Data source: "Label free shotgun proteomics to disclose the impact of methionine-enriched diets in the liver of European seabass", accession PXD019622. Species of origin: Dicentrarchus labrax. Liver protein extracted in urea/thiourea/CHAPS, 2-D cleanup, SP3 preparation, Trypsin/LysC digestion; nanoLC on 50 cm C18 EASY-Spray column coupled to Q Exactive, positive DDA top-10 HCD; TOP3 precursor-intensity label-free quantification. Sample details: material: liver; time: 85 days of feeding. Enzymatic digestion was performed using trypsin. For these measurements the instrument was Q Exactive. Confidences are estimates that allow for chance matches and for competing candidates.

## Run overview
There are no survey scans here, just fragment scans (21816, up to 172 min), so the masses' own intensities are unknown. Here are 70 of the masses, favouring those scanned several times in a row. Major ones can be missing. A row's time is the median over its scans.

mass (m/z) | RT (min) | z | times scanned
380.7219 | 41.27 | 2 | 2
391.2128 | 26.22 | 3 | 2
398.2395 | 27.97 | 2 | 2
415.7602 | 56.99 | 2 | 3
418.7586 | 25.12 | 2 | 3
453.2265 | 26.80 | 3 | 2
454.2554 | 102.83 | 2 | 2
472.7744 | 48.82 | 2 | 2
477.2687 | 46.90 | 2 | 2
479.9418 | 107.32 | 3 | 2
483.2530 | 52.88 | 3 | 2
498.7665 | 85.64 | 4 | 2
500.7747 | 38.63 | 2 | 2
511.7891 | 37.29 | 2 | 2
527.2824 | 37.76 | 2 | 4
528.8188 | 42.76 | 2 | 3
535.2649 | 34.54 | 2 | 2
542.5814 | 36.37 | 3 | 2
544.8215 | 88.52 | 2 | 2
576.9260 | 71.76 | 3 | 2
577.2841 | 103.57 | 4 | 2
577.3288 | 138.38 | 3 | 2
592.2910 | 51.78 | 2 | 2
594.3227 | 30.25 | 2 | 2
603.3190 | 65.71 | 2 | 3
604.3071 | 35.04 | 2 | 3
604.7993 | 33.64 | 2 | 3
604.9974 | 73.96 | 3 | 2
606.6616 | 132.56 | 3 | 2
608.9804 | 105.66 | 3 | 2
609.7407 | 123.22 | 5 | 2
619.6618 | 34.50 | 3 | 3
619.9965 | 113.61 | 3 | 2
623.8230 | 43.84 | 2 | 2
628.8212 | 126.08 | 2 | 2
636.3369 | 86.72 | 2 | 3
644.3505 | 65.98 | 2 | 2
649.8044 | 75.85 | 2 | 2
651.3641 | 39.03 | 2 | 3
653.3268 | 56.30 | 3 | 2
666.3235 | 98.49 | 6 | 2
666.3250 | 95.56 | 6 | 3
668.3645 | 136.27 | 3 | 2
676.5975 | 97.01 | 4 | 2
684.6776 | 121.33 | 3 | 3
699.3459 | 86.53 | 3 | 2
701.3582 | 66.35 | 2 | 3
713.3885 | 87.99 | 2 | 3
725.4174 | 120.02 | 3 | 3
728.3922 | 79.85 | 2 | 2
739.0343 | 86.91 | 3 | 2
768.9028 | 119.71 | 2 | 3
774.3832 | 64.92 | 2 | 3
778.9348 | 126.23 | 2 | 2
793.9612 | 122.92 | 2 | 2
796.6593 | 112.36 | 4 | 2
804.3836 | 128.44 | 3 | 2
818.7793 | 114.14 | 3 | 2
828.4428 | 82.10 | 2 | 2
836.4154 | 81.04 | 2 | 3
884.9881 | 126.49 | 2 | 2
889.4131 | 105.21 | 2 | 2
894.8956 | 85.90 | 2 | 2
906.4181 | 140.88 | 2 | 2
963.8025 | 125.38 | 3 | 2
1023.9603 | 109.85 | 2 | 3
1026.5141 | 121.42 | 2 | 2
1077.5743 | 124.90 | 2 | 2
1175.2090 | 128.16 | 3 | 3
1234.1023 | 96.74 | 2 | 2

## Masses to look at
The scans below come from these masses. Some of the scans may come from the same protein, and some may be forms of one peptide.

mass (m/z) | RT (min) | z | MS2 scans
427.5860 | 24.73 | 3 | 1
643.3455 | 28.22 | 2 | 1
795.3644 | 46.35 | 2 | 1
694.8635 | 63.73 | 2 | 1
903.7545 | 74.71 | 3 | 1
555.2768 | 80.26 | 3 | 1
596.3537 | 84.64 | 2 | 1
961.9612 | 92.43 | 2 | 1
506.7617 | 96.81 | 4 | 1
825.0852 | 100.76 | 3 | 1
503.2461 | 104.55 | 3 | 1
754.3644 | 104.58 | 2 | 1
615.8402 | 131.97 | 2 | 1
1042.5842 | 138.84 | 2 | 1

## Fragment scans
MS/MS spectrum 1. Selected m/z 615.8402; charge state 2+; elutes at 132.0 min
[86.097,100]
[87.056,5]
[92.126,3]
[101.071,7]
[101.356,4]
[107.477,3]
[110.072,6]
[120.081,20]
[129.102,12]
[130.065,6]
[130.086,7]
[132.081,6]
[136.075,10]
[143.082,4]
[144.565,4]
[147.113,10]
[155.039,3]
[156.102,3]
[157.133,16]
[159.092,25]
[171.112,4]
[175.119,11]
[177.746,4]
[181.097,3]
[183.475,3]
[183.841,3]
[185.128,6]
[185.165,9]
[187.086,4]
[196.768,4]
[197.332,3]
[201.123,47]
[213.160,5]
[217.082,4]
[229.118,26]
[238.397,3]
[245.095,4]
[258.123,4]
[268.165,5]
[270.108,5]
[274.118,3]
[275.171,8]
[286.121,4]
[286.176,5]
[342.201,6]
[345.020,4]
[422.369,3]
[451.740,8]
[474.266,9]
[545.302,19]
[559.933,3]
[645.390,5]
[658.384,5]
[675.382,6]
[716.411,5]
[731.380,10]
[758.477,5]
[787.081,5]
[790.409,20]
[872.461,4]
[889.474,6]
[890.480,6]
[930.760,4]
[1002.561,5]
Interpreted peaks: nothing assigned
Sequence: no reliable match

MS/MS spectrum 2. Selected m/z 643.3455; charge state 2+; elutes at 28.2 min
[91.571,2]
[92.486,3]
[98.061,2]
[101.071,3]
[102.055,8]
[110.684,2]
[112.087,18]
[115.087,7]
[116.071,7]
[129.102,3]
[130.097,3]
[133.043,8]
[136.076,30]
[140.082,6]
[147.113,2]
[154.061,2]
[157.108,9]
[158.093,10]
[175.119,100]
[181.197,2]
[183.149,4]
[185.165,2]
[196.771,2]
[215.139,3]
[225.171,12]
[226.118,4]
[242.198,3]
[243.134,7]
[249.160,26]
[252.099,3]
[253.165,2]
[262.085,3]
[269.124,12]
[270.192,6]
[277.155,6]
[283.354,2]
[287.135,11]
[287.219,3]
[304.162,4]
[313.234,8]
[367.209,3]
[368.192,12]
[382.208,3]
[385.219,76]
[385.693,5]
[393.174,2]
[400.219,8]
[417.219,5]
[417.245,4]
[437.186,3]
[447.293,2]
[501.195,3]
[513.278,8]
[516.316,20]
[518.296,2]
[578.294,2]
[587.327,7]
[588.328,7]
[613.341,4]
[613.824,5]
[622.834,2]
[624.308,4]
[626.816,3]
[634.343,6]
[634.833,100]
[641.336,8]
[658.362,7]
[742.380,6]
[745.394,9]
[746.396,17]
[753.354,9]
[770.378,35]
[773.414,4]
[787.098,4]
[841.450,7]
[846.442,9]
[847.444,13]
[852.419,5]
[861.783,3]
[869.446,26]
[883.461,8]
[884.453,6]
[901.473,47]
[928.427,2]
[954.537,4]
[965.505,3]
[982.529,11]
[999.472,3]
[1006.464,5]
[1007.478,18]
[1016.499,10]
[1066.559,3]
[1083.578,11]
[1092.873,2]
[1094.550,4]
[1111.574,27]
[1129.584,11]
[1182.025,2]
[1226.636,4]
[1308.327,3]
Interpreted peaks: 175.119: y1 +R, 304.162: y2 +E, 417.245: y3 +L, 516.316: y4 +V, 773.414: y6 +QE, 901.473: y7 +Q, 1016.499: y8 +D, 1129.584: y9 +I, 270.192: b2 +RI, 385.219: b3 +D, 513.278: b4 +Q, 641.336: b5 +Q, 770.378: b6 +E, 385.693: b6²⁺, 869.446: b7 +V, 982.529: b8 +L, 1111.574: b9 +E, 157.108: y1-H2O, 158.093: y1-NH3, 287.135: y2-NH3, 400.219: y3-NH3, 883.461: y7-H2O, 884.453: y7-NH3, 999.472: y8-NH3, 253.165: b2-NH3, 367.209: b3-H2O, 368.192: b3-NH3, 624.308: b5-NH3, 753.354: b6-NH3, 852.419: b7-NH3, 965.505: b8-NH3, 1094.550: b9-NH3, 242.198: a2, 613.341: a5, 742.380: a6, 841.450: a7, 954.537: a8, 1083.578: a9, 634.343: parent-H2O²⁺, 634.833: parent-NH3²⁺, 215.139: internal LE-CO, 243.134: internal LE, 501.195: internal DQQE, 101.071: immonium Q, 102.055: immonium E, 112.087: immonium R-NH3
Sequence: RIDQQEVLER - 0.99
Further peaks fit a co-eluting peptide: YIC(cam)TSAAVQNR (2+, m/z 641.81): 277.155: b2, 417.219: y3, 437.186: b3, 587.327: y5, 658.362: y6, 745.394: y7, 846.442: y8

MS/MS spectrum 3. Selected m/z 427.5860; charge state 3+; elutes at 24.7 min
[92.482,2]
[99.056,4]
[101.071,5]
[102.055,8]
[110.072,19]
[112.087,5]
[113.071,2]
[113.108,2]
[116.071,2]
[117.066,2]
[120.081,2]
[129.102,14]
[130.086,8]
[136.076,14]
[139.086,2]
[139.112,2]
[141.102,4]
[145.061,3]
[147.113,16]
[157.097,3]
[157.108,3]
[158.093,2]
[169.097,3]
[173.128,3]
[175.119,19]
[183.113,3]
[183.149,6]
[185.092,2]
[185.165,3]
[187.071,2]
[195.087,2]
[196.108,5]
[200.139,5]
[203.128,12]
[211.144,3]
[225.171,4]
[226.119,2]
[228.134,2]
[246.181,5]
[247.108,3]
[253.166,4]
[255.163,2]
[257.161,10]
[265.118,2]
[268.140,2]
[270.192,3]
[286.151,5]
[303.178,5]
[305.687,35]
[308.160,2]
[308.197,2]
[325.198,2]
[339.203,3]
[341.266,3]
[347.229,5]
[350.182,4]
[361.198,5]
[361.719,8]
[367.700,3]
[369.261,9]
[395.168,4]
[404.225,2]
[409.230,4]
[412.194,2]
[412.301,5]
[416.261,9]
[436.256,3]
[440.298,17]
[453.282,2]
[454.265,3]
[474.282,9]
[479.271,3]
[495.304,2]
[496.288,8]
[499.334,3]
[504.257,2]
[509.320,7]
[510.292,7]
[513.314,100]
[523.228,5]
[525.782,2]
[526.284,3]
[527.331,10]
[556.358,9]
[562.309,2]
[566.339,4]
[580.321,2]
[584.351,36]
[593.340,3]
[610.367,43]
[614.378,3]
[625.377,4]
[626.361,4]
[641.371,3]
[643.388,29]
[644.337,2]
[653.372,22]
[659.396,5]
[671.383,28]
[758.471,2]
Interpreted peaks: 175.119: y1 +R, 303.178: y2 +Q, 416.261: y3 +I, 513.314: y4 +P, 257.161: y4²⁺, 610.367: y5 +P, 305.687: y5²⁺, 270.192: b2 +RL, 369.261: b3 +V, 440.298: b4 +A, 527.331: b5 +S, 584.351: b6 +G, 671.383: b7 +S, 157.108: y1-H2O, 158.093: y1-NH3, 286.151: y2-NH3, 495.304: y4-H2O, 496.288: y4-NH3, 593.340: y5-NH3, 253.166: b2-NH3, 509.320: b5-H2O, 255.163: b5-H2O²⁺, 566.339: b6-H2O, 653.372: b7-H2O, 341.266: a3, 412.301: a4, 499.334: a5, 556.358: a6, 643.388: a7, 117.066: internal SG-CO, 145.061: internal SG, 157.097: internal SP-CO, 183.149: internal PI-CO, 185.092: internal SP, 211.144: internal PI, 308.197: internal PPI, 339.203: internal PIQ, 436.256: internal PPIQ, 101.071: immonium Q, 112.087: immonium R-NH3
Sequence: RLVASGSPPIQR - 0.99

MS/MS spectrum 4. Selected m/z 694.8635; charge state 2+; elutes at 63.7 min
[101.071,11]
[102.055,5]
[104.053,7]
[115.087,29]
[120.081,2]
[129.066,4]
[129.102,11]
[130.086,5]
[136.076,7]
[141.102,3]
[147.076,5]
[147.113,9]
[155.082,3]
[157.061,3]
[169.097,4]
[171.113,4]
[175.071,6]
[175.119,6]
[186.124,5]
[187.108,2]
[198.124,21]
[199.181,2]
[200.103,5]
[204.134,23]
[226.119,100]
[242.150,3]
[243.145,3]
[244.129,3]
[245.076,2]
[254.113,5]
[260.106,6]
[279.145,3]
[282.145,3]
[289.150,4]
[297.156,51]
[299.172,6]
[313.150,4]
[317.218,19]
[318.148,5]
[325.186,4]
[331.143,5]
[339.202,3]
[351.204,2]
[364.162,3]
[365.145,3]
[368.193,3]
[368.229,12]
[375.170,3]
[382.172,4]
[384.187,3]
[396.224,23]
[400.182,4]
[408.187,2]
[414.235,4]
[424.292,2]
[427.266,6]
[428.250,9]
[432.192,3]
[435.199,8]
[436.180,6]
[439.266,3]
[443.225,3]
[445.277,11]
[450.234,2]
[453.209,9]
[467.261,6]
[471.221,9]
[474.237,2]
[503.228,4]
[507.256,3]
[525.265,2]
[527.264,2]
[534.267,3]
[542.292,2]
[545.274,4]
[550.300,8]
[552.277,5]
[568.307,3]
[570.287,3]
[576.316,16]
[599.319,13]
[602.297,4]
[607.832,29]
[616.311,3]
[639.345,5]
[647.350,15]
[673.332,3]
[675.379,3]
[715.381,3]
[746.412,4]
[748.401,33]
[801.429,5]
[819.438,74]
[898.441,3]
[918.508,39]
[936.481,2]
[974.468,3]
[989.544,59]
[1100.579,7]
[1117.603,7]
Interpreted peaks: 147.113: y1 +K, 204.134: y2 +G, 317.218: y3 +L, 445.277: y4 +Q, 576.316: y5 +M, 647.350: y6 +A, 748.401: y7 +T, 819.438: y8 +A, 918.508: y9 +V, 989.544: y10 +A, 1117.603: y11 +Q, 607.832: y12²⁺ +P, 175.071: b2 +SS, 400.182: b4 +PQ, 471.221: b5 +A, 570.287: b6 +V, 129.102: y1-H2O, 130.086: y1-NH3, 186.124: y2-H2O, 187.108: y2-NH3, 427.266: y4-H2O, 428.250: y4-NH3, 801.429: y8-H2O, 1100.579: y11-NH3, 550.300: y11-H2O²⁺, 599.319: y12-NH3²⁺, 157.061: b2-H2O, 254.113: b3-H2O, 382.172: b4-H2O, 453.209: b5-H2O, 552.277: b6-H2O, 147.076: a2, 244.129: a3, 443.225: a5, 542.292: a6, 171.113: internal AV, 198.124: internal PQ-CO, 200.103: internal QA, 226.119: internal PQ, 242.150: internal QL, 260.106: internal MQ, 297.156: internal PQA, 299.172: internal QAV, 313.150: internal SPQ, 331.143: internal AMQ, 375.170: internal ATAM, 384.187: internal SPQA, 396.224: internal PQAV, 432.192: internal TAMQ, 467.261: internal PQAVA, 568.307: internal PQAVAT, 101.071: immonium Q, 104.053: immonium M
Sequence: SSPQAVATAMQLGK - 0.99

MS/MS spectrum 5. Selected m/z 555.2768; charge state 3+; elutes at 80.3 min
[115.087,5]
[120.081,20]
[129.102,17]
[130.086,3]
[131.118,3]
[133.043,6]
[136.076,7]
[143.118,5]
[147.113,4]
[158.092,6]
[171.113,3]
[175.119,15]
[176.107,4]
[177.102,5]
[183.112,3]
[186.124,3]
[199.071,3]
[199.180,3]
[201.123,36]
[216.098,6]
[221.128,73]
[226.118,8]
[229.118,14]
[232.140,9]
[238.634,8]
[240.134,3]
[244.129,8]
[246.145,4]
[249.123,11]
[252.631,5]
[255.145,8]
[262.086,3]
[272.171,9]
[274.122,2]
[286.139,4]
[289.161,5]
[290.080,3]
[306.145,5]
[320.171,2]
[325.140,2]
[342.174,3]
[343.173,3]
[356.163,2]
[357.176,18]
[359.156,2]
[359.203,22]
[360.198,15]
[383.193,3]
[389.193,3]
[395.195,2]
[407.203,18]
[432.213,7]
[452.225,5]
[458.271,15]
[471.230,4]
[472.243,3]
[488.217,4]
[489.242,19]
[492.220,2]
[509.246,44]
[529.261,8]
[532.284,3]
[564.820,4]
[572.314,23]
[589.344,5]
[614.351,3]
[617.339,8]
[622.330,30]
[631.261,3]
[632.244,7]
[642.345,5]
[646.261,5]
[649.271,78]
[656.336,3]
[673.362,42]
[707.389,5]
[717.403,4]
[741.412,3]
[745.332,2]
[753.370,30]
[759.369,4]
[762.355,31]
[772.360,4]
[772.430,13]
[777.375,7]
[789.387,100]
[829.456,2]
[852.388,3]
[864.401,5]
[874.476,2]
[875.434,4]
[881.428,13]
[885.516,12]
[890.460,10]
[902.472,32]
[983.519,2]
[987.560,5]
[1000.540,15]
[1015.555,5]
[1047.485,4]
Interpreted peaks: 175.119: y1 +R, 232.140: y2 +G, 360.198: y3 +Q, 489.242: y4 +E, 649.271: y5 +C(cam), 325.140: y5²⁺, 762.355: y6 +L, 875.434: y7 +L, 1047.485: y9 +GD, 320.171: b2 +RY, 407.203: b3 +S, 252.631: b4²⁺ +P, 617.339: b5 +L, 789.387: b7 +GD, 395.195: b7²⁺, 902.472: b8 +L, 1015.555: b9 +L, 158.092: y1-NH3, 343.173: y3-NH3, 471.230: y4-H2O, 631.261: y5-H2O, 632.244: y5-NH3, 745.332: y6-NH3, 389.193: b3-H2O, 772.360: b7-NH3, 589.344: a5, 874.476: a8, 987.560: a9, 286.139: internal LGD, 383.193: internal PLGD, 133.043: immonium C(cam), 136.076: immonium Y
Sequence: RYSPLGDLLC(cam)EQGR - 0.99
Further peaks fit a co-eluting peptide: TFGLDKDLVTNVSPR (3+, m/z 554.63): 249.123: b2, 272.171: y2, 306.145: b3, 359.203: y3, 458.271: y4, 572.314: y5, 673.362: y6, 772.430: y7, 777.375: b7, 885.516: y8, 890.460: b8, 1000.540: y9

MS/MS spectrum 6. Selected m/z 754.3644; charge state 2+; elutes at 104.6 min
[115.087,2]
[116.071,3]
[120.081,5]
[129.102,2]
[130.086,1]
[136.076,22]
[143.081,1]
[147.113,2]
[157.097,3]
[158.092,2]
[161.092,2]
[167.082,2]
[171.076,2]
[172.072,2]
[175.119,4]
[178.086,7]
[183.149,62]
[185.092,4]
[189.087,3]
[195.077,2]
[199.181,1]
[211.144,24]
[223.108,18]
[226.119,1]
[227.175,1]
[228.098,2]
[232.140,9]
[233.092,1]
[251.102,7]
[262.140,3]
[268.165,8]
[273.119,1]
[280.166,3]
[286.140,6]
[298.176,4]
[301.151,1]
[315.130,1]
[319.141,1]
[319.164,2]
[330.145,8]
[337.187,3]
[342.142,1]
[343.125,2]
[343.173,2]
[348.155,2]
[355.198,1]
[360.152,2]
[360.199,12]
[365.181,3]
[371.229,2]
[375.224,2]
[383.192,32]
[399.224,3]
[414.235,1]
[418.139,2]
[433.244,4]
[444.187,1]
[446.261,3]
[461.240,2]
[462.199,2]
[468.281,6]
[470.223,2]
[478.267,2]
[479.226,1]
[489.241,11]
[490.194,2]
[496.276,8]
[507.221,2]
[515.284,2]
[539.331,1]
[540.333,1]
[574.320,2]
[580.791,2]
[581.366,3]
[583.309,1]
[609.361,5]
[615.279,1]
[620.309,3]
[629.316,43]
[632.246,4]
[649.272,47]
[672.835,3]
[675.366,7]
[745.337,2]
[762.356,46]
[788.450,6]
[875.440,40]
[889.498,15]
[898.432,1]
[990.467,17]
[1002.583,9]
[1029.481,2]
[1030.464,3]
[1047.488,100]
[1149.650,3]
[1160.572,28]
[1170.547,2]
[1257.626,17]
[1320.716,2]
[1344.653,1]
Relative to scan 5, the neutral mass is about 156.09 Da lighter. The peaks in common include that scan's y1, y2, y3, y4, y5, y6, y7 and y9. Shifted by that mass: that scan's b3 to 251.102 (b2 here), b5 to 461.240 (b4 here).
Interpreted peaks: 175.119: y1 +R, 232.140: y2 +G, 360.199: y3 +Q, 489.241: y4 +E, 649.272: y5 +C(cam), 762.356: y6 +L, 875.440: y7 +L, 990.467: y8 +D, 1047.488: y9 +G, 1160.572: y10 +L, 580.791: y10²⁺, 1257.626: y11 +P, 629.316: y11²⁺, 1344.653: y12 +S, 672.835: y12²⁺, 251.102: b2 +YS, 348.155: b3 +P, 461.240: b4 +L, 158.092: y1-NH3, 343.173: y3-NH3, 632.246: y5-NH3, 1029.481: y9-H2O, 1030.464: y9-NH3, 620.309: y11-H2O²⁺, 233.092: b2-H2O, 330.145: b3-H2O, 615.279: b6-H2O, 223.108: a2, 433.244: a4, 157.097: internal SP-CO, 167.082: internal SP-H2O, 183.149: internal PL-CO, 185.092: internal SP, 199.181: internal LL-CO, 211.144: internal PL, 227.175: internal LL, 268.165: internal PLG, 280.166: internal SPL-H2O, 286.140: internal LGD, 298.176: internal SPL, 315.130: internal EQG, 355.198: internal SPLG, 383.192: internal PLGD, 399.224: internal LGDL, 418.139: internal C(cam)EQ, 496.276: internal PLGDL, 609.361: internal PLGDLL, 136.076: immonium Y
Sequence: YSPLGDLLC(cam)EQGR - 0.99

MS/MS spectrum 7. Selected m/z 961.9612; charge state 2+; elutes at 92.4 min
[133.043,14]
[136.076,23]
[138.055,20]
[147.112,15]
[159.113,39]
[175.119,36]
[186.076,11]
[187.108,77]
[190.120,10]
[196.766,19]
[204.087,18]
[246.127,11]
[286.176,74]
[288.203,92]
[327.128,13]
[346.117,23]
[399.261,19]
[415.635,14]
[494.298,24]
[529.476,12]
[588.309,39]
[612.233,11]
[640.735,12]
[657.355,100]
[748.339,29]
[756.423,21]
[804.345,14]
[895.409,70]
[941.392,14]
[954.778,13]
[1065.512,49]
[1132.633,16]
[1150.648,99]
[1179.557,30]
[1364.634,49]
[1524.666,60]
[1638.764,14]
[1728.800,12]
Interpreted peaks: 175.119: y1 +R, 288.203: y2 +I, 588.309: y6, 748.339: y7 +C(cam), 895.409: y8 +F, 1065.512: y10 +GI, 1179.557: y11 +N, 1364.634: y13 +GQ, 1524.666: y14 +C(cam), 187.108: b2 +SV, 286.176: b3 +V, 399.261: b4 +I, 159.113: a2, 346.117: internal C(cam)GQ, 133.043: immonium C(cam)
Sequence: SVVIC(cam)GQNGIFC(cam)GGADIR - 0.99

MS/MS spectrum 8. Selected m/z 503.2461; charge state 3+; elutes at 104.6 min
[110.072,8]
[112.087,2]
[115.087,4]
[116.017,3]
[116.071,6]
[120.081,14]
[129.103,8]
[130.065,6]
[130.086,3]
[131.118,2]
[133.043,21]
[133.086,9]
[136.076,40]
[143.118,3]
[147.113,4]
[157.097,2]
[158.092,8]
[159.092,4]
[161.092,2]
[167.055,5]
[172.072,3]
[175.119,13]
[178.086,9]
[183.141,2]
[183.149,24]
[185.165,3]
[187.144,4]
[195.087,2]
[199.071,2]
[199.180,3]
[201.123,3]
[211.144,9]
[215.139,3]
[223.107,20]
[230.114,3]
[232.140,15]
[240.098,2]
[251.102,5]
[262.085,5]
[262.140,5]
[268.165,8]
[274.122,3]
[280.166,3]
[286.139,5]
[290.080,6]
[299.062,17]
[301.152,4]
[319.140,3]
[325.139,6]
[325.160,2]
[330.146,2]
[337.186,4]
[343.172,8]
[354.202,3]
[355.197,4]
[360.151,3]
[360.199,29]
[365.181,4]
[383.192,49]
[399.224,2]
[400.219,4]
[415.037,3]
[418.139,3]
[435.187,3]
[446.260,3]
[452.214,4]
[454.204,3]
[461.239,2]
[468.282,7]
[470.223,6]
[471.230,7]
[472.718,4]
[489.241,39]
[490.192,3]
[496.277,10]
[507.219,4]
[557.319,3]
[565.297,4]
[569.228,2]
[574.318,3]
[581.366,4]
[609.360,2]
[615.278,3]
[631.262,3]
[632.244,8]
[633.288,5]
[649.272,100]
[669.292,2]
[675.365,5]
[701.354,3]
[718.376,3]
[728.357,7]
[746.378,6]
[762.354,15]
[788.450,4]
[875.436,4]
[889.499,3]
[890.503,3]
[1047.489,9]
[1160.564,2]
Same neutral mass as scan 6, in a different charge state and at about the same time. Recurring here: that scan's y2, y3, y4, y5, y6, y7, y9 and y10.
Interpreted peaks: 175.119: y1 +R, 232.140: y2 +G, 360.199: y3 +Q, 489.241: y4 +E, 649.272: y5 +C(cam), 325.139: y5²⁺, 762.354: y6 +L, 875.436: y7 +L, 1047.489: y9 +GD, 1160.564: y10 +L, 251.102: b2 +YS, 461.239: b4 +PL, 633.288: b6 +GD, 746.378: b7 +L, 158.092: y1-NH3, 343.172: y3-NH3, 471.230: y4-H2O, 631.262: y5-H2O, 632.244: y5-NH3, 330.146: b3-H2O, 615.278: b6-H2O, 728.357: b7-H2O, 223.107: a2, 718.376: a7, 183.149: internal PL-CO, 211.144: internal PL, 262.085: internal C(cam)E-CO, 268.165: internal PLG, 274.122: internal LC(cam), 286.139: internal LGD, 290.080: internal C(cam)E, 355.197: internal SPLG, 383.192: internal PLGD, 399.224: internal LGDL, 418.139: internal C(cam)EQ, 496.277: internal PLGDL, 609.360: internal PLGDLL, 112.087: immonium R-NH3, 133.043: immonium C(cam), 136.076: immonium Y
Sequence: YSPLGDLLC(cam)EQGR - 0.99

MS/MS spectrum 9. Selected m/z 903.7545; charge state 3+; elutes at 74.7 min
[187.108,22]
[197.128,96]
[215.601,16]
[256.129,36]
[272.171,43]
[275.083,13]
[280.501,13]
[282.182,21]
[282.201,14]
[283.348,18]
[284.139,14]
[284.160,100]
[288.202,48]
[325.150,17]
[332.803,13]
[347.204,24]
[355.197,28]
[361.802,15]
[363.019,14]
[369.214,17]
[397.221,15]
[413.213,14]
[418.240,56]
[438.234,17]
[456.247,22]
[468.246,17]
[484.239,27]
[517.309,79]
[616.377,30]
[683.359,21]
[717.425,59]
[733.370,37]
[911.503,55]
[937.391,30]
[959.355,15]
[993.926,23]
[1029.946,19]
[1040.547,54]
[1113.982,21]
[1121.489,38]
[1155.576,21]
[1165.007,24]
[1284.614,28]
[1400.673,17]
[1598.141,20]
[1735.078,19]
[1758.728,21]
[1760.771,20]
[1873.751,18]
Interpreted peaks: 347.204: y3 +TAR, 418.240: y4 +A, 517.309: y5 +V, 616.377: y6 +V, 717.425: y7 +T, 911.503: y9 +GH, 1040.547: y10 +E, 1155.576: y11 +D, 1284.614: y12 +E, 1758.728: y16, 1873.751: y17 +D, 937.391: y17²⁺, 993.926: y18²⁺ +L, 1121.489: y21²⁺ +PSA, 1165.007: y22²⁺ +S, 282.182: b3 +AIP, 187.108: internal VS, 197.128: internal PV, 256.129: internal PSA, 284.160: internal PVS, 369.214: internal PSAL, 468.246: internal PVSPS, 484.239: internal PSALD
Sequence: AIPVSPSALDDDEDEDEGHTVVATAR - 0.99

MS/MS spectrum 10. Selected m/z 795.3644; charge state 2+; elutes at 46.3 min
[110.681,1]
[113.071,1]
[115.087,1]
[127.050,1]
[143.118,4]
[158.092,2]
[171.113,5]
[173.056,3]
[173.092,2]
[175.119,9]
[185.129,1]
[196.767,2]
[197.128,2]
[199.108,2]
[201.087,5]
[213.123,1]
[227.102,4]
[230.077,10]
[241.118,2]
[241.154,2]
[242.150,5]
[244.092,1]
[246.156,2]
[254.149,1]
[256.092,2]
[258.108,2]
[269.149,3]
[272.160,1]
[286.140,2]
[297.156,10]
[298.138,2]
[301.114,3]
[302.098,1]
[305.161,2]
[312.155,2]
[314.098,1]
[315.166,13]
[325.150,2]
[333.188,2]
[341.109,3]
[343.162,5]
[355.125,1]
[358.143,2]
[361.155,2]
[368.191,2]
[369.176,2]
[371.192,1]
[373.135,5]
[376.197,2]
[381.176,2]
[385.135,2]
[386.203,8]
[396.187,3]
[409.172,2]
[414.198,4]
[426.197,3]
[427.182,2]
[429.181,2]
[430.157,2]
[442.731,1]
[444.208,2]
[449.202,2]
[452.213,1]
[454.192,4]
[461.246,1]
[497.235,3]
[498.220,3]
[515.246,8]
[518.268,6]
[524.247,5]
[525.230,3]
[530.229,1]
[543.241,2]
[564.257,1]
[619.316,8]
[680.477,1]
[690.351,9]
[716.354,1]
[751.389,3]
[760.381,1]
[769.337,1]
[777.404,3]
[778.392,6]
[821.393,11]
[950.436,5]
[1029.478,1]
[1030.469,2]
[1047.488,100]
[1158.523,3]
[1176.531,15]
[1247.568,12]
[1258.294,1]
Interpreted peaks: 175.119: y1 +R, 246.156: y2 +A, 333.188: y3 +S, 461.246: y4 +Q, 518.268: y5 +G, 619.316: y6 +T, 690.351: y7 +A, 821.393: y8 +M, 950.436: y9 +E, 1047.488: y10 +P, 524.247: y10²⁺, 1176.531: y11 +E, 1247.568: y12 +A, 173.056: b2 +GD, 230.077: b3 +G, 343.162: b4 +L, 414.198: b5 +A, 543.241: b6 +E, 769.337: b8 +PE, 158.092: y1-NH3, 1029.478: y10-H2O, 1030.469: y10-NH3, 515.246: y10-H2O²⁺, 1158.523: y11-H2O, 325.150: b4-H2O, 396.187: b5-H2O, 525.230: b6-H2O, 315.166: a4, 386.203: a5, 143.118: internal GL-CO, 171.113: internal GL, 173.092: internal AT, 185.129: internal LA, 199.108: internal EP-CO, 201.087: internal AE, 227.102: internal EP, 242.150: internal GLA, 286.140: internal DGL, 298.138: internal AEP, 358.143: internal PEM, 361.155: internal MATG, 371.192: internal GLAE, 427.182: internal AEPE, 429.181: internal PEMA, 530.229: internal PEMAT
Sequence: GDGLAEPEMATGQSAR - 0.99

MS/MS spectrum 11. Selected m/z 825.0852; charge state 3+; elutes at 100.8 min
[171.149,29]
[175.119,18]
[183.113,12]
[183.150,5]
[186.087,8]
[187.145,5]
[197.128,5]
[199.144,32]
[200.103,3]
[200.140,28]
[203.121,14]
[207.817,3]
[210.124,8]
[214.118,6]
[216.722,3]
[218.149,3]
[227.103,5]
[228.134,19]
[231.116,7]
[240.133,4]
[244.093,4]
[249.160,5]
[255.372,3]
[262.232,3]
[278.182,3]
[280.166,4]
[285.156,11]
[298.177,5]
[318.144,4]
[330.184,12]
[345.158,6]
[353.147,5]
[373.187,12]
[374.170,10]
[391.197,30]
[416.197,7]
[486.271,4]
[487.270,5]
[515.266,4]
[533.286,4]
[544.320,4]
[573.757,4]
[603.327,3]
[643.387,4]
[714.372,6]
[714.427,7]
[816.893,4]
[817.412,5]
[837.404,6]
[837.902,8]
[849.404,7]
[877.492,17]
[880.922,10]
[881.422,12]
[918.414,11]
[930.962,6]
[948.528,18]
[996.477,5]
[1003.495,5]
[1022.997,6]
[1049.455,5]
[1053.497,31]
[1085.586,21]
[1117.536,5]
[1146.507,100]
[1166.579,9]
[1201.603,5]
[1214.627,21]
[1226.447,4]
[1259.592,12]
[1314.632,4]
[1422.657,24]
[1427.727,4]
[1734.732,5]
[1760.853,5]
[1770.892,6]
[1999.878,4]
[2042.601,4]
Interpreted peaks: 175.119: y1 +R, 544.320: y4 +QQL, 643.387: y5 +V, 714.427: y6 +A, 877.492: y7 +Y, 948.528: y8 +A, 1085.586: y9 +H, 1214.627: y10 +E, 1427.727: y12 +NV, 714.372: y12²⁺, 837.404: y14²⁺ +MD, 1760.853: y15 +S, 880.922: y15²⁺, 1022.997: y18²⁺ +NAV, 199.144: b2 +VV, 330.184: b3 +M, 171.149: a2, 285.156: internal VNA, 345.158: internal MVN, 416.197: internal MVNA, 837.902: y14²⁺+i, 881.422: y15²⁺+i
Sequence: VVMVNAVSMDNVEHAYAVQQLR - 0.99

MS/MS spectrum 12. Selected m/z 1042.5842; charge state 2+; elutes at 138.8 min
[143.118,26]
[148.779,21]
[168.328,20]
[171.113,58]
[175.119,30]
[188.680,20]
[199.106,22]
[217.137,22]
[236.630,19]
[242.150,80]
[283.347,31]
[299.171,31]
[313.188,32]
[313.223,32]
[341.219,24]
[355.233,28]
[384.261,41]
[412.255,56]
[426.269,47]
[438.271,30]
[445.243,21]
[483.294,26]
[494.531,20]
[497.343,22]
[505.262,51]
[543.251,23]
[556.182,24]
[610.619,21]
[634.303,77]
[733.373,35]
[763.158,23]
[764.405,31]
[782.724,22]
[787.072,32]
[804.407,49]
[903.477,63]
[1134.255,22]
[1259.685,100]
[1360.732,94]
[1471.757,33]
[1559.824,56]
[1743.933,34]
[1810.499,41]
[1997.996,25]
Interpreted peaks: 505.262: y4, 634.303: y5 +E, 733.373: y6 +V, 804.407: y7 +A, 903.477: y8 +V, 1259.685: y12, 1360.732: y13 +T, 1559.824: y15 +AQ, 1743.933: y17 +AL, 171.113: b2 +GI, 242.150: b3 +A, 341.219: b4 +V, 412.255: b5 +A, 1471.757: y14-NH3, 143.118: a2, 313.223: a4, 384.261: a5, 313.188: internal LAQ, 355.233: internal IAVA
Sequence: GIAVALAQTGLSVVAVETQEK - 0.99

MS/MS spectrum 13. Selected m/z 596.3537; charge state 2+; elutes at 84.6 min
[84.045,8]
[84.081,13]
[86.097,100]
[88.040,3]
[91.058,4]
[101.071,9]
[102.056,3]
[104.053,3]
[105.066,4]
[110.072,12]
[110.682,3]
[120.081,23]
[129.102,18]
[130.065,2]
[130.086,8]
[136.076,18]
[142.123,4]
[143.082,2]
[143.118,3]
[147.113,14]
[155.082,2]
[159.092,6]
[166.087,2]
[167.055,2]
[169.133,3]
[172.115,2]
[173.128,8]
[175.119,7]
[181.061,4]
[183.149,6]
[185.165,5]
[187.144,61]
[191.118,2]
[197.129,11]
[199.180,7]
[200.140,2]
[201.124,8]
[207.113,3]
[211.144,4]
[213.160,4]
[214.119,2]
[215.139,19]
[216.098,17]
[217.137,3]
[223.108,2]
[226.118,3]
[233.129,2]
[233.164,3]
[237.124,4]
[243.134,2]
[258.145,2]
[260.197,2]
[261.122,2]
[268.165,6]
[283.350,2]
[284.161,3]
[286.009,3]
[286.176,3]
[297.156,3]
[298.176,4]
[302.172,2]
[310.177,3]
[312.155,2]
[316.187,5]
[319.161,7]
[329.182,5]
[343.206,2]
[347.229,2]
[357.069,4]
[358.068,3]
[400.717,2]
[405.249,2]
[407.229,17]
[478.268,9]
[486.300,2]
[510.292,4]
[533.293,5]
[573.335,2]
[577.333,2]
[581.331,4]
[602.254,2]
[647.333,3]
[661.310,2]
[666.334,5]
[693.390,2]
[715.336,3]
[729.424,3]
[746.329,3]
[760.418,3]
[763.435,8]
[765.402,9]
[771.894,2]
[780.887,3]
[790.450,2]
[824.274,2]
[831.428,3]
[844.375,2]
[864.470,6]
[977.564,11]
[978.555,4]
Interpreted peaks: 147.113: y1 +K, 310.177: y2 +Y, 407.229: y3 +P, 478.268: y4 +A, 577.333: y5 +V, 763.435: y7 +SV, 977.564: y9 +TL, 215.139: b2 +TI, 316.187: b3 +T, 129.102: y1-H2O, 130.086: y1-NH3, 197.129: b2-H2O, 298.176: b3-H2O, 187.144: a2, 173.128: internal LS-CO, 201.124: internal LS, 233.129: internal PY-CO, 261.122: internal PY, 268.165: internal VAP, 284.161: internal TLS-H2O, 286.176: internal SVV, 302.172: internal TLS, 84.081: immonium K-NH3, 86.097: immonium L/I, 136.076: immonium Y
Sequence: TITLSVVAPYK - 0.99
Further peaks fit a co-eluting peptide: SQIVVAAWYR (2+, m/z 596.83): 175.119: y1, 216.098: b2, 329.182: b3, 666.334: y5, 765.402: y6, 864.470: y7

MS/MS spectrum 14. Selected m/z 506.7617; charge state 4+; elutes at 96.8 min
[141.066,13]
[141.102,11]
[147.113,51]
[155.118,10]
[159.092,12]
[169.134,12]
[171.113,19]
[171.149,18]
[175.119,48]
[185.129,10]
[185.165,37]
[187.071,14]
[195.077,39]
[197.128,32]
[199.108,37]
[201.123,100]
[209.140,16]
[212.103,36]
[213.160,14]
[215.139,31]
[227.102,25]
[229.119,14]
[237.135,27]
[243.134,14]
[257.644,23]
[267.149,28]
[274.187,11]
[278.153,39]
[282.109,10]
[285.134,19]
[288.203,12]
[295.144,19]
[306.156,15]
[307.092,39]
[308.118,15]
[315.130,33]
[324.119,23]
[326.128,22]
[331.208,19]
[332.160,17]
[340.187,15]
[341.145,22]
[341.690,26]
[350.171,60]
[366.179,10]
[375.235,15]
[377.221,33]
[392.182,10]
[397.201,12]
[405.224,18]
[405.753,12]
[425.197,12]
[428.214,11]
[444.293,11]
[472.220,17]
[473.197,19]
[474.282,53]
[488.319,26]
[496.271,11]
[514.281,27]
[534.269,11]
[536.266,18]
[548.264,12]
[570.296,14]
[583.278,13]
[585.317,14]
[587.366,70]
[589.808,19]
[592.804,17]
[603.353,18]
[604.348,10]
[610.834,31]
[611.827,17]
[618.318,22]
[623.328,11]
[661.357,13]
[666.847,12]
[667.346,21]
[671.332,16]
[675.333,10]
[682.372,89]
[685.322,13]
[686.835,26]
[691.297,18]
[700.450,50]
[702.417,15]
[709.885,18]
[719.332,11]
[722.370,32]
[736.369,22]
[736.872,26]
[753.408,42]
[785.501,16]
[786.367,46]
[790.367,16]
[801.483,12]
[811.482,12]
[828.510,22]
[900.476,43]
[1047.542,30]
Interpreted peaks: 147.113: y1 +K, 278.153: y2 +M, 377.221: y3 +V, 514.281: y4 +H, 257.644: y4²⁺, 585.317: y5 +A, 682.372: y6 +P, 341.690: y6²⁺, 753.408: y7 +A, 900.476: y8 +F, 1047.542: y9 +F, 592.804: y10²⁺ +H, 686.835: y12²⁺ +GM, 736.369: y13²⁺ +V, 212.103: b2 +NP, 341.145: b3 +E, 496.271: y4-H2O, 195.077: b2-NH3, 324.119: b3-NH3, 536.266: b5-NH3, 306.156: internal PAH, 326.128: internal GMH, 340.187: internal PEL, 366.179: internal FFA, 405.224: internal PAHV, 425.197: internal VGMH, 473.197: internal GMHF, 736.872: y13²⁺+i
Sequence: NPELVVGMHFFAPAHVMK - 0.99

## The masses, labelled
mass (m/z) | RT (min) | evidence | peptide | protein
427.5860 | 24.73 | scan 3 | RLVASGSPPIQR | ehhadh
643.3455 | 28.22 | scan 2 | RIDQQEVLER | ehhadh
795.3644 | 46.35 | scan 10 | GDGLAEPEMATGQSAR | ehhadh
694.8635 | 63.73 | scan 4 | SSPQAVATAMQLGK | ehhadh
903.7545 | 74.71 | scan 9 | AIPVSPSALDDDEDEDEGHTVVATAR | tjp1a
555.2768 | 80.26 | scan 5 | RYSPLGDLLC(cam)EQGR | ehhadh
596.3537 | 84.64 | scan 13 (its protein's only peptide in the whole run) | TITLSVVAPYK | Ig-like domain-containing protein (A0A8P4KK41) (rests on one peptide)
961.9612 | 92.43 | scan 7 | SVVIC(cam)GQNGIFC(cam)GGADIR | ehhadh
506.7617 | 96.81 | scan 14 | NPELVVGMHFFAPAHVMK | ehhadh
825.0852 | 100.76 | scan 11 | VVMVNAVSMDNVEHAYAVQQLR | tjp1a
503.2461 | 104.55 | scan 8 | YSPLGDLLC(cam)EQGR | ehhadh
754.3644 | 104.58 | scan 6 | YSPLGDLLC(cam)EQGR | ehhadh
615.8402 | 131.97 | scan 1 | no label | -
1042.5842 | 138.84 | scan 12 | GIAVALAQTGLSVVAVETQEK | ehhadh

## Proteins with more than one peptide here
- Scans 2, 3, 4, 5, 6, 7, 8, 10, 12 and 14: 9 peptides of Peroxisomal bifunctional enzyme (ehhadh, A0A8C4NT06). These scans cover residues 47-64, 310-330, 420-437, 447-460, 532-547, 553-566, 609-618 and 696-707 of its 719 residues.
- Scans 9 and 11: 2 peptides of Zona occludens protein 1 (tjp1a, A0A8C4HU27). These scans cover residues 168-189 and 1656-1681 of its 1812 residues.